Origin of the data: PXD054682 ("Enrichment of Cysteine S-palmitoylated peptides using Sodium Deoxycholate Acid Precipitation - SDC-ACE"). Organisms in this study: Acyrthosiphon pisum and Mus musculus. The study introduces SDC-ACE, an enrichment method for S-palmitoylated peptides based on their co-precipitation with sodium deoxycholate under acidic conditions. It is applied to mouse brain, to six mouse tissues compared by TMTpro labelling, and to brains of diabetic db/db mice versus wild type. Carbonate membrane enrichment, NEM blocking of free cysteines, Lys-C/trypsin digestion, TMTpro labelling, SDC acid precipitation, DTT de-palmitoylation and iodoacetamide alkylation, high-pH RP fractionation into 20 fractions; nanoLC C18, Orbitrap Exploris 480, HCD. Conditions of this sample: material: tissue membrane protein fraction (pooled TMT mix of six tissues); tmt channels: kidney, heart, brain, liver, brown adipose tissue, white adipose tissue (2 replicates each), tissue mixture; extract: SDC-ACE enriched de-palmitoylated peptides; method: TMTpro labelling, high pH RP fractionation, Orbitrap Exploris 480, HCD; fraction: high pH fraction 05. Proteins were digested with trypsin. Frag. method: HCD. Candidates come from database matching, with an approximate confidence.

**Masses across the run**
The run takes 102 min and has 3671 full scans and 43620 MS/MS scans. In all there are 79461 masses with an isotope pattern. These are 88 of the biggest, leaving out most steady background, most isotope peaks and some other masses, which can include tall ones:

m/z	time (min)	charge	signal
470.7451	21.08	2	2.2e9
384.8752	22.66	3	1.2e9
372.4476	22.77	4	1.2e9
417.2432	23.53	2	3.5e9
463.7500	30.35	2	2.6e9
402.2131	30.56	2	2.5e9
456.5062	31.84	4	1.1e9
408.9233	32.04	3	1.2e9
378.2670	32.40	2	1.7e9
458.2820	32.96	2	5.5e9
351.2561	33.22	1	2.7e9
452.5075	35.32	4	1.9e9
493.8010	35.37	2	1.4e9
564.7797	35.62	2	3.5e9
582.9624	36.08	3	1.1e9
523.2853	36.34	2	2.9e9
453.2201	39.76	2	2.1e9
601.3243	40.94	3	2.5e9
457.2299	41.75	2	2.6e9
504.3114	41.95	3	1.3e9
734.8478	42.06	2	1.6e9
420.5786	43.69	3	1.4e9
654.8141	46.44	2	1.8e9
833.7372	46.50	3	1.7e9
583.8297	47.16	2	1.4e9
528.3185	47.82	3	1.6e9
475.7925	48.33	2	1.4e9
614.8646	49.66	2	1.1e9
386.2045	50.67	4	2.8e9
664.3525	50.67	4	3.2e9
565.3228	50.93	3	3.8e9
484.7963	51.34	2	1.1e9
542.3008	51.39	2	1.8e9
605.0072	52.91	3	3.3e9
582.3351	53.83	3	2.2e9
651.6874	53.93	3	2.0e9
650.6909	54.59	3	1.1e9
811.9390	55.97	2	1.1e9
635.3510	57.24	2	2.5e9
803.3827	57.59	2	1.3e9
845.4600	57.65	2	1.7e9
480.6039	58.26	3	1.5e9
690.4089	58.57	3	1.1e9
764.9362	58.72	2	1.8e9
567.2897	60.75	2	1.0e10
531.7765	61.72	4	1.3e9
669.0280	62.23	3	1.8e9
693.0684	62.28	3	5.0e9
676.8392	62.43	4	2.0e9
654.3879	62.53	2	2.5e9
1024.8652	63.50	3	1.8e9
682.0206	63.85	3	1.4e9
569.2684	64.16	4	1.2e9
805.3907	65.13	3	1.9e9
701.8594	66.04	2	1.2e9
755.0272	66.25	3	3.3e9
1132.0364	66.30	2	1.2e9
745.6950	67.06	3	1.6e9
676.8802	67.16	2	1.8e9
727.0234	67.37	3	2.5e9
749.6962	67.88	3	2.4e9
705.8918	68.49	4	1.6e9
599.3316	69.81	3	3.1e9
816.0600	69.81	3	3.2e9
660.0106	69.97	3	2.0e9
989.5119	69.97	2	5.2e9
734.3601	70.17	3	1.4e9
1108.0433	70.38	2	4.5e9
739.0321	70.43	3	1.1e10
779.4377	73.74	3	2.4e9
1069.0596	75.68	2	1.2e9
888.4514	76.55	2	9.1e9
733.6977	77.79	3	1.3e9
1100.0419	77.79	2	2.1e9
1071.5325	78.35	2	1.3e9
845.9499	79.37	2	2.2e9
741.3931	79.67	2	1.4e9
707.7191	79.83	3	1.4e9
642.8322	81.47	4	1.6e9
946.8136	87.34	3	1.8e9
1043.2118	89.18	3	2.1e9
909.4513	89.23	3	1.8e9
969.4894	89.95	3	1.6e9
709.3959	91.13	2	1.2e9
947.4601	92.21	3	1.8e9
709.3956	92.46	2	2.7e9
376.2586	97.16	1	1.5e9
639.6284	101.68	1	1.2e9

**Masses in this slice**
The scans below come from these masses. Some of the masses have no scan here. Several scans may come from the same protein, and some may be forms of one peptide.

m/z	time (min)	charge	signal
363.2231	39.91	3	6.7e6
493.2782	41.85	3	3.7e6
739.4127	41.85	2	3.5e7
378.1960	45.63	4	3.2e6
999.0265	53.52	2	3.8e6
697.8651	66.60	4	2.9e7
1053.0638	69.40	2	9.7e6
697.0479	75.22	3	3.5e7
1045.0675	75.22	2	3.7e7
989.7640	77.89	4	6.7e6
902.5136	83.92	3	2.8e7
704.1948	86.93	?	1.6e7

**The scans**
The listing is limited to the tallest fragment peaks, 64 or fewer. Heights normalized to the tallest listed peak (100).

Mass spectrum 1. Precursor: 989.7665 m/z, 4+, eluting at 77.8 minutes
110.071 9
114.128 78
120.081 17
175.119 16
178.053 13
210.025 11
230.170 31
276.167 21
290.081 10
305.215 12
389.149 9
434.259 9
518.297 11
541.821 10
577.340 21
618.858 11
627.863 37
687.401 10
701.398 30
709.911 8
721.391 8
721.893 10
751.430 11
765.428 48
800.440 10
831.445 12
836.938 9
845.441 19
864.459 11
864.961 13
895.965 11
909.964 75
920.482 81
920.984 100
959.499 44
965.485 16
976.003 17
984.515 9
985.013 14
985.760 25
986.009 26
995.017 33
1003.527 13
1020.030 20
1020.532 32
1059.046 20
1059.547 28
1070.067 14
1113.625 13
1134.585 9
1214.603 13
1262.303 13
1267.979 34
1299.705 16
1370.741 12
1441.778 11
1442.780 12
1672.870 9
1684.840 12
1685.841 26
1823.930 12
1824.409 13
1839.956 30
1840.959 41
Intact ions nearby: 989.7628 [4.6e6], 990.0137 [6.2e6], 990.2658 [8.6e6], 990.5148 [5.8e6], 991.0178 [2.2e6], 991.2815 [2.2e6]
Peak identities: 175.119 (y1+ +R) | 276.167 (y2+ +T) | 1113.625 (y6+) | 1299.705 (y7+ +W) | 1370.741 (y8+ +A) | 1441.778 (y9+ +A) | 721.391 (y9++) | 1839.956 (y13+) | 920.482 (y13++) | 984.515 (y14++ +Q) | 1020.030 (y15++ +A) | 434.259 (b1+ +[+304.2071]-E) | 541.821 (b4++ +K[+304.2071]ES) | 577.340 (b5++ +A) | 627.863 (b6++ +T) | 701.398 (b7++ +F) | 765.428 (b8++ +Q) | 845.441 (b9++ +C[+57.0215]) | 909.964 (b10++ +E) | 959.499 (b11++ +V) | 995.017 (b12++ +A) | 1059.046 (b13++ +Q) | 976.003 (y14-NH3++) | 618.858 (b6-H2O++) | 986.009 (b12-H2O++) | 1134.585 (b15-NH3++) | 290.081 (int(C[+57.0215]E)) | 389.149 (int(C[+57.0215]EV)) | 120.081 (immonium F) | 305.215 (intact tag) | 721.893 (y9++ isotope) | 920.984 (y13++ isotope) | 985.013 (y14++ isotope) | 1020.532 (y15++ isotope) | 1059.547 (b13++ isotope) | 1442.780 (y9+ isotope) | 1840.959 (y13+ isotope)
Top candidate: [+304.2071]-EK[+304.2071]ESATFQC[+57.0215]EVAQPATEAAWFK[+304.2071]EETR
P(correct): 99%

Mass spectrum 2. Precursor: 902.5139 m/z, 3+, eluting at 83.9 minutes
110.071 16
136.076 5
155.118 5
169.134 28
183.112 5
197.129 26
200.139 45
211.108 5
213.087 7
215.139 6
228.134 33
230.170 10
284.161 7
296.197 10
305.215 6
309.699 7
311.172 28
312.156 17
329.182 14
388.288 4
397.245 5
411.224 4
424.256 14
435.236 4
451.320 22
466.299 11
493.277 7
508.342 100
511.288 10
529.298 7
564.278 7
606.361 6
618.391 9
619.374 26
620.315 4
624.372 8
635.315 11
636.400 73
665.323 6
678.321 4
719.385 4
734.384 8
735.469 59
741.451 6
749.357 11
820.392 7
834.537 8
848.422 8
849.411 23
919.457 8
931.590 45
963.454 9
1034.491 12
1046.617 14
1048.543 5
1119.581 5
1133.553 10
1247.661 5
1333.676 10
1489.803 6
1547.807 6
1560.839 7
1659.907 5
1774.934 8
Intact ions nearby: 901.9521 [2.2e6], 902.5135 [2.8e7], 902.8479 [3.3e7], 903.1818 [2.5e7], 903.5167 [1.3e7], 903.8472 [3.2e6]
Peak identities: 451.320 (y1+ +K[+304.2071]) | 508.342 (y2+ +G) | 636.400 (y3+ +Q) | 735.469 (y4+ +V) | 834.537 (y5+ +V) | 931.590 (y6+ +P) | 466.299 (y6++) | 1046.617 (y7+ +D) | 228.134 (b2+ +NI) | 329.182 (b3+ +T) | 529.298 (b5+ +LS) | 741.451 (b7+ +LV) | 1489.803 (b14+) | 1560.839 (b15+ +A) | 1659.907 (b16+ +V) | 1774.934 (b17+ +D) | 618.391 (y3-H2O+) | 619.374 (y3-NH3+) | 211.108 (b2-NH3+) | 311.172 (b3-H2O+) | 312.156 (b3-NH3+) | 424.256 (b4-H2O+) | 511.288 (b5-H2O+) | 624.372 (b6-H2O+) | 200.139 (a2+) | 169.134 (int(PV-CO)) | 197.129 (int(PV)) | 213.087 (int(DP)) | 215.139 (int(IT)) | 296.197 (int(PVV)) | 411.224 (int(VDPV)) | 435.236 (int(PSHL)) | 564.278 (int(PSHLE)) | 635.315 (int(PSHLEA)) | 110.071 (immonium H) | 305.215 (intact tag)
Top candidate: NITLSLVANPSHLEAVDPVVQGK[+304.2071]
P(correct): 99%

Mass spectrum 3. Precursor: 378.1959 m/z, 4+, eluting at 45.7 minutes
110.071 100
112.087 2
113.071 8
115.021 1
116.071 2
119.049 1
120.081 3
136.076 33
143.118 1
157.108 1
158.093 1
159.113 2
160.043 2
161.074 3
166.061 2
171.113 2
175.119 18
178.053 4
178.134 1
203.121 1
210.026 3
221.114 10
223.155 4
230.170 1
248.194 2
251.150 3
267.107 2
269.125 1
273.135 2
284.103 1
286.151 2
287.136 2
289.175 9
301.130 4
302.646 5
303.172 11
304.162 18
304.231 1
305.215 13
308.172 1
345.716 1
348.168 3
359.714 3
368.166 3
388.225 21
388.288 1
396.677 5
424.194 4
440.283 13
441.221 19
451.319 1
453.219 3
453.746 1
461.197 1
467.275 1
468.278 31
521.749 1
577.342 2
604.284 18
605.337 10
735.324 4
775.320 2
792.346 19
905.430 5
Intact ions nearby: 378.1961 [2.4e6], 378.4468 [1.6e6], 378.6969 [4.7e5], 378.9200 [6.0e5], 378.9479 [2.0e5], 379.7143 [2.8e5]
Peak identities: 175.119 (y1+ +R) | 304.162 (y2+ +E) | 441.221 (y3+ +H) | 221.114 (y3++) | 604.284 (y4+ +Y) | 302.646 (y4++) | 735.324 (y5+ +M) | 368.166 (y5++) | 792.346 (y6+ +G) | 396.677 (y6++) | 905.430 (y7+ +L) | 453.219 (y7++) | 521.749 (y8++ +H) | 348.168 (y8+++) | 468.278 (b1+ +[+304.2071]-Y) | 605.337 (b2+ +H) | 303.172 (b2++) | 359.714 (b3++ +L) | 388.225 (b4++ +G) | 453.746 (b5++ +M) | 157.108 (y1-H2O+) | 158.093 (y1-NH3+) | 286.151 (y2-H2O+) | 287.136 (y2-NH3+) | 424.194 (y3-NH3+) | 775.320 (y6-NH3+) | 440.283 (a1+) | 577.342 (a2+) | 143.118 (int(LG-CO)) | 171.113 (int(LG)) | 223.155 (int(HL-CO)) | 251.150 (int(HL)) | 267.107 (int(HE)) | 273.135 (int(YH-CO)) | 301.130 (int(YH)) | 308.172 (int(HLG)) | 110.071 (immonium H) | 112.087 (immonium R-NH3) | 136.076 (immonium Y) | 305.215 (intact tag)
Top candidate: [+304.2071]-YHLGMYHER
P(correct): 99%

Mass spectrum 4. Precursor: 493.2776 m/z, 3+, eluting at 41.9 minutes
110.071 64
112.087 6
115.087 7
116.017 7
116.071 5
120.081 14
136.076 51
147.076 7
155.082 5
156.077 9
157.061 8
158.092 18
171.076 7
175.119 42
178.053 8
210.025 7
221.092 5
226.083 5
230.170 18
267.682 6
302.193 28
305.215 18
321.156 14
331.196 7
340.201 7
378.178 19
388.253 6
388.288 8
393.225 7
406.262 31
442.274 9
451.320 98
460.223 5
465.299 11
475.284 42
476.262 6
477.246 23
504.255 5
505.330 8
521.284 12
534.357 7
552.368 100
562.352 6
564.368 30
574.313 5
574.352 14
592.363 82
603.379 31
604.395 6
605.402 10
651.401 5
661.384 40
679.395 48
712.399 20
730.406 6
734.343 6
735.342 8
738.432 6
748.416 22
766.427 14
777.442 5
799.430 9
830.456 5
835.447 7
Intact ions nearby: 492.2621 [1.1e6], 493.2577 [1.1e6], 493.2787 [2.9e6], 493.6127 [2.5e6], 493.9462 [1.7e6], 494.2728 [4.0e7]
Peak identities: 451.320 (y1+ +K[+304.2071]) | 552.368 (y2+ +T) | 712.399 (y3+ +C[+57.0215]) | 799.430 (y4+ +S) | 406.262 (b1+ +[+304.2071]-T) | 592.363 (b3+ +SV) | 679.395 (b4+ +S) | 766.427 (b5+ +S) | 534.357 (y2-H2O+) | 267.682 (y2-H2O++) | 475.284 (b2-H2O+) | 574.352 (b3-H2O+) | 661.384 (b4-H2O+) | 748.416 (b5-H2O+) | 465.299 (a2+) | 564.368 (a3+) | 651.401 (a4+) | 738.432 (a5+) | 305.215 (intact tag)
Top candidate: [+304.2071]-TSVSSC[+57.0215]TK[+304.2071]
P(correct): 99%

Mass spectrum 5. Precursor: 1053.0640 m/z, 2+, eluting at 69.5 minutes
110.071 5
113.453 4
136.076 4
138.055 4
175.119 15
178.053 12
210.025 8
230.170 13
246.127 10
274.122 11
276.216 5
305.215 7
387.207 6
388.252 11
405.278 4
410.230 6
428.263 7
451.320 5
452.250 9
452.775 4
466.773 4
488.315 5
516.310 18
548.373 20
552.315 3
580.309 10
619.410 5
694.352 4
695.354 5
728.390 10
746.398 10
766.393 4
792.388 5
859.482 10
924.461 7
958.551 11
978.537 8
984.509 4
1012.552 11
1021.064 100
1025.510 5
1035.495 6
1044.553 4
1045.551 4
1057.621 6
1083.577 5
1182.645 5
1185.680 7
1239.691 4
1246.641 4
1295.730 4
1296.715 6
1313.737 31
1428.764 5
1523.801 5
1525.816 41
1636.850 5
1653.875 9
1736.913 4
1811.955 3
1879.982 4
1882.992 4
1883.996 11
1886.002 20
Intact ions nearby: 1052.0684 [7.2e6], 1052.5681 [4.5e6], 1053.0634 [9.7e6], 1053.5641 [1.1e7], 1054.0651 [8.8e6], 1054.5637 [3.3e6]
Peak identities: 175.119 (y1+ +R) | 746.398 (y6+) | 859.482 (y7+ +I) | 958.551 (y8+ +V) | 1057.621 (y9+ +V) | 1185.680 (y10+ +Q) | 1313.737 (y11+ +Q) | 1428.764 (y12+ +D) | 1525.816 (y13+ +P) | 1653.875 (y14+ +Q) | 452.250 (b1+ +[+304.2071]-M[+15.9949]) | 580.309 (b2+ +Q) | 792.388 (b4+ +PD) | 1246.641 (b8+) | 1296.715 (y11-NH3+) | 1636.850 (y14-NH3+) | 516.310 (b2-CH4SO+) | 728.390 (b4-CH4SO+) | 984.509 (b6-CH4SO+) | 1083.577 (b7-CH4SO+) | 1182.645 (b8-CH4SO+) | 1295.730 (b9-CH4SO+) | 552.315 (a2+) | 1021.064 (precursor-CH4SO++) | 1044.553 (precursor-NH3++) | 305.215 (intact tag)
Top candidate: [+304.2071]-M[+15.9949]QPDQQVVINC[+57.0215]AIIR
P(correct): 99%

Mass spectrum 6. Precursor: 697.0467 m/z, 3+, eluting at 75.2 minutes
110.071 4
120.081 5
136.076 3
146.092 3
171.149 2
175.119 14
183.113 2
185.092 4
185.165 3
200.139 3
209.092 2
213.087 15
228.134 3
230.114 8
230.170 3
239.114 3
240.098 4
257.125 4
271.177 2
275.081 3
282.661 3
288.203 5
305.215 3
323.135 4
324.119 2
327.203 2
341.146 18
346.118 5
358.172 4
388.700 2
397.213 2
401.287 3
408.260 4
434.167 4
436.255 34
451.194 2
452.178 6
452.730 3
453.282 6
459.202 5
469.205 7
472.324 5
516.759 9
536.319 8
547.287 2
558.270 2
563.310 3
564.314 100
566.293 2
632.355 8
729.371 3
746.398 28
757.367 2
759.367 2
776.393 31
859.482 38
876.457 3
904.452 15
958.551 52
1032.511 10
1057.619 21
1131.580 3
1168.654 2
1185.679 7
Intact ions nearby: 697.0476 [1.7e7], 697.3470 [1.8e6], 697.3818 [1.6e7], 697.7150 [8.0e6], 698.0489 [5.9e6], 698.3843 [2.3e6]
Compared with scan 5, the neutral mass is about 16.00 Da lighter. Recurring here: that scan's y1+, y6+, y7+, y8+, y9+ and y10+. Shifted by that mass: that scan's b1+ to 436.255, b2+ to 564.314, b4+ to 776.393.
Peak identities: 175.119 (y1+ +R) | 288.203 (y2+ +I) | 401.287 (y3+ +I) | 472.324 (y4+ +A) | 632.355 (y5+ +C[+57.0215]) | 746.398 (y6+ +N) | 859.482 (y7+ +I) | 958.551 (y8+ +V) | 1057.619 (y9+ +V) | 1185.679 (y10+ +Q) | 436.255 (b1+ +[+304.2071]-M) | 564.314 (b2+ +Q) | 776.393 (b4+ +PD) | 904.452 (b5+ +Q) | 1032.511 (b6+ +Q) | 1131.580 (b7+ +V) | 271.177 (y2-NH3+) | 729.371 (y6-NH3+) | 1168.654 (y10-NH3+) | 547.287 (b2-NH3+) | 759.367 (b4-NH3+) | 408.260 (a1+) | 536.319 (a2+) | 876.457 (a5+) | 185.092 (int(PD-CO)) | 200.139 (int(QV-CO)) | 213.087 (int(PD)) | 228.134 (int(QV)) | 257.125 (int(QQ)) | 275.081 (int(NC[+57.0215])) | 327.203 (int(QVV)) | 341.146 (int(QPD)) | 346.118 (int(NC[+57.0215]A)) | 459.202 (int(INC[+57.0215]A)) | 469.205 (int(QPDQ)) | 305.215 (intact tag)
Top candidate: [+304.2071]-MQPDQQVVINC[+57.0215]AIIR
P(correct): 99%

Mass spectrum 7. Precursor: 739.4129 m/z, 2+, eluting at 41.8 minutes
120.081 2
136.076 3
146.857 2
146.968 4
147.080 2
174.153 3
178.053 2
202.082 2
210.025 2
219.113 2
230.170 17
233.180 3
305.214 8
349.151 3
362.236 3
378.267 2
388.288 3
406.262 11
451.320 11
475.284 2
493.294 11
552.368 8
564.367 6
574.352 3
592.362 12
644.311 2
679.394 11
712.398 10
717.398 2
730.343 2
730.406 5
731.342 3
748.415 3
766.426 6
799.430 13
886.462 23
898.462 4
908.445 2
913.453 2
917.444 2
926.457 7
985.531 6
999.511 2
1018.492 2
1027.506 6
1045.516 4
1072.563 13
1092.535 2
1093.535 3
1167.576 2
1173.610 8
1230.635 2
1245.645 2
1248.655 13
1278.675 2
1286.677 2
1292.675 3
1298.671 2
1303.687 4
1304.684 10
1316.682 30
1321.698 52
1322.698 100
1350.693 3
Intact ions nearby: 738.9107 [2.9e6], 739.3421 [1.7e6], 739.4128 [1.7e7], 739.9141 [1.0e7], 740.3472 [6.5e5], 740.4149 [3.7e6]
Same neutral mass as scan 4, at another charge and at about the same time. Recurring here: scan 4's b1+, b3+, b4+, b5+, y1+, y2+, y3+ and y4+.
Peak identities: 451.320 (y1+ +K[+304.2071]) | 552.368 (y2+ +T) | 712.398 (y3+ +C[+57.0215]) | 799.430 (y4+ +S) | 886.462 (y5+ +S) | 985.531 (y6+ +V) | 1072.563 (y7+ +S) | 406.262 (b1+ +[+304.2071]-T) | 493.294 (b2+ +S) | 592.362 (b3+ +V) | 679.394 (b4+ +S) | 766.426 (b5+ +S) | 926.457 (b6+ +C[+57.0215]) | 1027.506 (b7+ +T) | 475.284 (b2-H2O+) | 574.352 (b3-H2O+) | 748.415 (b5-H2O+) | 908.445 (b6-H2O+) | 378.267 (a1+) | 564.367 (a3+) | 898.462 (a6+) | 999.511 (a7+) | 730.406 (precursor-H2O++) | 305.214 (intact tag)
Top candidate: [+304.2071]-TSVSSC[+57.0215]TK[+304.2071]
P(correct): 99%

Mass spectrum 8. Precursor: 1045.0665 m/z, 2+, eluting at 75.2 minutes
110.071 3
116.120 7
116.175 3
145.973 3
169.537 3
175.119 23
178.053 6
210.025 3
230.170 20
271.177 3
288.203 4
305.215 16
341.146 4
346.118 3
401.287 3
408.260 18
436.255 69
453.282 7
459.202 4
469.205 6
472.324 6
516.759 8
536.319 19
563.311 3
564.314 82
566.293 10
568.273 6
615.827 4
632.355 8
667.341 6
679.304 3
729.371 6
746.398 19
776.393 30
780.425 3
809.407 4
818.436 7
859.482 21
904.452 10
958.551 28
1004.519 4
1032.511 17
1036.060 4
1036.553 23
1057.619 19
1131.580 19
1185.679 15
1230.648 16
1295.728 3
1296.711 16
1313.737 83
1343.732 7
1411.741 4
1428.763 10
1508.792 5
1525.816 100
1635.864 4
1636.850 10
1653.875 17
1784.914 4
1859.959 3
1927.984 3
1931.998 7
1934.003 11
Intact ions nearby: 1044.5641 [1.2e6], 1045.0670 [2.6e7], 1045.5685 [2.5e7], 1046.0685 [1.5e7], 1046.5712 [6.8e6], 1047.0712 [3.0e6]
Same neutral mass as scan 6, in a different charge state and at about the same time. Shared peaks include that scan's y3+, y4+, y5+, y6+, y7+, y8+, y9+ and y10+.
Peak identities: 175.119 (y1+ +R) | 288.203 (y2+ +I) | 401.287 (y3+ +I) | 472.324 (y4+ +A) | 632.355 (y5+ +C[+57.0215]) | 746.398 (y6+ +N) | 859.482 (y7+ +I) | 958.551 (y8+ +V) | 1057.619 (y9+ +V) | 1185.679 (y10+ +Q) | 1313.737 (y11+ +Q) | 1428.763 (y12+ +D) | 1525.816 (y13+ +P) | 1653.875 (y14+ +Q) | 436.255 (b1+ +[+304.2071]-M) | 564.314 (b2+ +Q) | 776.393 (b4+ +PD) | 904.452 (b5+ +Q) | 1032.511 (b6+ +Q) | 1131.580 (b7+ +V) | 1230.648 (b8+ +V) | 1343.732 (b9+ +I) | 271.177 (y2-NH3+) | 729.371 (y6-NH3+) | 1296.711 (y11-NH3+) | 1411.741 (y12-NH3+) | 1508.792 (y13-NH3+) | 1635.864 (y14-H2O+) | 1636.850 (y14-NH3+) | 818.436 (y14-H2O++) | 1784.914 (b13-NH3+) | 408.260 (a1+) | 536.319 (a2+) | 1004.519 (a6+) | 1036.060 (precursor-H2O++) | 1036.553 (precursor-NH3++) | 341.146 (int(QPD)) | 346.118 (int(NC[+57.0215]A)) | 459.202 (int(INC[+57.0215]A)) | 469.205 (int(QPDQ)) | 568.273 (int(PDQQV)) | 667.341 (int(PDQQVV)) | 305.215 (intact tag)
Top candidate: [+304.2071]-MQPDQQVVINC[+57.0215]AIIR
P(correct): 99%

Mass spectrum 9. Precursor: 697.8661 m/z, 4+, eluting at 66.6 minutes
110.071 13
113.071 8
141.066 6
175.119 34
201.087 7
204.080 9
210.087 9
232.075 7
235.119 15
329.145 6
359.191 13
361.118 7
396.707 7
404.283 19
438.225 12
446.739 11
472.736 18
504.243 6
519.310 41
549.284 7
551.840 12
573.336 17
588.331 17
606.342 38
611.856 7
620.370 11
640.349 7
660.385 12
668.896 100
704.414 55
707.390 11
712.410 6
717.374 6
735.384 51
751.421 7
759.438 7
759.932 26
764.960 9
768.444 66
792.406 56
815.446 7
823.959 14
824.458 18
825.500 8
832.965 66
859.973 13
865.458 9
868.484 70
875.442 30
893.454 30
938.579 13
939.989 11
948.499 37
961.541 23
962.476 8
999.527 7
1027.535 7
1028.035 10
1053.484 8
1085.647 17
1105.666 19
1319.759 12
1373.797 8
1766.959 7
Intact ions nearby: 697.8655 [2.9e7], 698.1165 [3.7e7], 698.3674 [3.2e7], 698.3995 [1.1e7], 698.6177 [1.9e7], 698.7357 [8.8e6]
Peak identities: 175.119 (y1+ +R) | 573.336 (y5+) | 551.840 (y9++) | 620.370 (y10++ +H) | 668.896 (y11++ +P) | 704.414 (y12++ +A) | 768.444 (y13++ +Q) | 832.965 (y14++ +E) | 868.484 (y15++ +A) | 948.499 (y16++ +C[+57.0215]) | 1027.535 (y18++ +GT) | 404.283 (b1+ +[+304.2071]-V) | 519.310 (b2+ +D) | 606.342 (b3+ +S) | 735.384 (b4+ +E) | 792.406 (b5+ +G) | 893.454 (b6+ +T) | 1053.484 (b7+ +C[+57.0215]) | 712.410 (y6-NH3+) | 825.500 (y7-NH3+) | 938.579 (y8-NH3+) | 1085.647 (y9-NH3+) | 611.856 (y10-NH3++) | 1319.759 (y11-NH3+) | 660.385 (y11-NH3++) | 759.438 (y13-H2O++) | 759.932 (y13-NH3++) | 823.959 (y14-H2O++) | 824.458 (y14-NH3++) | 859.973 (y15-NH3++) | 939.989 (y16-NH3++) | 588.331 (b3-H2O+) | 717.374 (b4-H2O+) | 875.442 (b6-H2O+) | 707.390 (a4+) | 865.458 (a6+) | 201.087 (int(AE)) | 204.080 (int(C[+57.0215]A-CO)) | 232.075 (int(C[+57.0215]A)) | 235.119 (int(PH)) | 329.145 (int(AEQ)) | 361.118 (int(C[+57.0215]AE)) | 110.071 (immonium H) | 1028.035 (y18++ isotope)
Top candidate: [+304.2071]-VDSEGTC[+57.0215]AEQAPHFLLRPTSIR
P(correct): 99%

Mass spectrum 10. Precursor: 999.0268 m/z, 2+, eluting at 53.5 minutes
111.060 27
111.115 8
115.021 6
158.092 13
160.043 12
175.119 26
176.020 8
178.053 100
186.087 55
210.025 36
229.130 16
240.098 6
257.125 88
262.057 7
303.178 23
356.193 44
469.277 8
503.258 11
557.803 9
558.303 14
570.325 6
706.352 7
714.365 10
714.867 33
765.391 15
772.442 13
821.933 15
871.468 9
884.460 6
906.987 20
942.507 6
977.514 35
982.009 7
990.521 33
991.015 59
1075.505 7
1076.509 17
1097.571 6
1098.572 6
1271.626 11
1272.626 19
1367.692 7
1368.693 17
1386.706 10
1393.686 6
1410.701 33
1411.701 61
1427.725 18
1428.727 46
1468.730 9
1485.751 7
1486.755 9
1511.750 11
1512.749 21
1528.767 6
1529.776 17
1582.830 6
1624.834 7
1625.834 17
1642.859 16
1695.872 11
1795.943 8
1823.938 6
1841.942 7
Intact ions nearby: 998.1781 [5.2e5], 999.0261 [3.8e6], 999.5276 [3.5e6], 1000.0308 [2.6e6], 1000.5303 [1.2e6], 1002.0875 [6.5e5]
Peak identities: 175.119 (y1+ +R) | 303.178 (y3+ +GA) | 503.258 (y5+ +AE) | 772.442 (y7+ +IR) | 557.803 (y10++ +NVE) | 1427.725 (y13+ +PSE) | 714.365 (y13++) | 1528.767 (y14+ +T) | 186.087 (b2+ +NA) | 257.125 (b3+ +A) | 356.193 (b4+ +V) | 469.277 (b5+ +L) | 570.325 (b6+ +T) | 884.460 (y8-NH3+) | 1097.571 (y10-NH3+) | 1410.701 (y13-NH3+) | 1511.750 (y14-NH3+) | 1624.834 (y15-NH3+) | 240.098 (b3-NH3+) | 158.092 (a2+) | 229.130 (a3+) | 1098.572 (y10-NH3+ isotope)
Top candidate: NAAVLTPSENVEIRAEGAR
P(correct): 99%

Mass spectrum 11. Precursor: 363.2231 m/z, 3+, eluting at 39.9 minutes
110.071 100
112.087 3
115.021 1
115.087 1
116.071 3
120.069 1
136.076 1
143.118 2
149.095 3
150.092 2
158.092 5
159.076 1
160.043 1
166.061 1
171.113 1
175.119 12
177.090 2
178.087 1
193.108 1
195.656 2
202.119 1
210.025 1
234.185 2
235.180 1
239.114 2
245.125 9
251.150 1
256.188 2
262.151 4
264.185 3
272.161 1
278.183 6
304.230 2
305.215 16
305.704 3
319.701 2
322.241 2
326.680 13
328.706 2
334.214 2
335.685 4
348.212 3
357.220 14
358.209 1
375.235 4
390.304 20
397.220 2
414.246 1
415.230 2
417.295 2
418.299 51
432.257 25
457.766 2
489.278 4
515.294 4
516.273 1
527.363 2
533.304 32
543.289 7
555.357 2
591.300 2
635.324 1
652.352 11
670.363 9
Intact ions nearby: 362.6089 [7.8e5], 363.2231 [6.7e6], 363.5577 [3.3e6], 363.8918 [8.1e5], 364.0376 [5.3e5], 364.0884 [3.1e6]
Peak identities: 175.119 (y1+ +R) | 262.151 (y2+ +S) | 375.235 (y3+ +L) | 432.257 (y4+ +G) | 533.304 (y5+ +T) | 670.363 (y6+ +H) | 335.685 (y6++) | 418.299 (b1+ +[+304.2071]-I) | 555.357 (b2+ +H) | 278.183 (b2++) | 328.706 (b3++ +T) | 357.220 (b4++ +G) | 158.092 (y1-NH3+) | 245.125 (y2-NH3+) | 358.209 (y3-NH3+) | 414.246 (y4-H2O+) | 415.230 (y4-NH3+) | 515.294 (y5-H2O+) | 516.273 (y5-NH3+) | 652.352 (y6-H2O+) | 326.680 (y6-H2O++) | 319.701 (b3-H2O++) | 348.212 (b4-H2O++) | 390.304 (a1+) | 527.363 (a2+) | 143.118 (int(GL-CO)) | 159.076 (int(TG)) | 171.113 (int(GL)) | 239.114 (int(HT)) | 272.161 (int(TGL)) | 110.071 (immonium H) | 112.087 (immonium R-NH3) | 305.215 (intact tag)
Top candidate: [+304.2071]-IHTGLSR
P(correct): 90%

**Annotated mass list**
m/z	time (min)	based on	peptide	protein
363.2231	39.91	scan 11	[+304.2071]-IHTGLSR	Ogdhl
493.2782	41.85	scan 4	[+304.2071]-TSVSSC[+57.0215]TK[+304.2071]	Ogdhl
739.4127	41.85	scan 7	[+304.2071]-TSVSSC[+57.0215]TK[+304.2071]	Ogdhl
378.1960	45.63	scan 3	[+304.2071]-YHLGMYHER	Ogdhl
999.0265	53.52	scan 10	NAAVLTPSENVEIRAEGAR	Obscn
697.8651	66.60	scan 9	[+304.2071]-VDSEGTC[+57.0215]AEQAPHFLLRPTSIR	Obscn
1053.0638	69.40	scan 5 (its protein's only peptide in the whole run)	[+304.2071]-M[+15.9949]QPDQQVVINC[+57.0215]AIIR	Vasp (rests on one peptide)
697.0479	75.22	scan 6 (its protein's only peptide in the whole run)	[+304.2071]-MQPDQQVVINC[+57.0215]AIIR	Vasp (rests on one peptide)
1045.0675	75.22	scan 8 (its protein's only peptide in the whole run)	[+304.2071]-MQPDQQVVINC[+57.0215]AIIR	Vasp (rests on one peptide)
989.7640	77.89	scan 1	[+304.2071]-EK[+304.2071]ESATFQC[+57.0215]EVAQPATEAAWFK[+304.2071]EETR	Obscn
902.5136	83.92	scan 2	NITLSLVANPSHLEAVDPVVQGK[+304.2071]	Ogdhl
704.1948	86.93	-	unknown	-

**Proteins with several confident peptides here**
- Scans 1, 9 and 10: 3 peptides of Obscurin (Obscn, A2AAJ9). These scans cover residues 98-119, 344-369 and 2456-2474 of its 8886 residues.
- Scans 2, 3, 4, 7 and 11: 4 peptides of 2-oxoglutarate dehydrogenase-like, mitochondrial (Ogdhl, E9Q7L0). These scans cover residues 99-106, 355-363, 371-393 and 637-643 of its 1029 residues.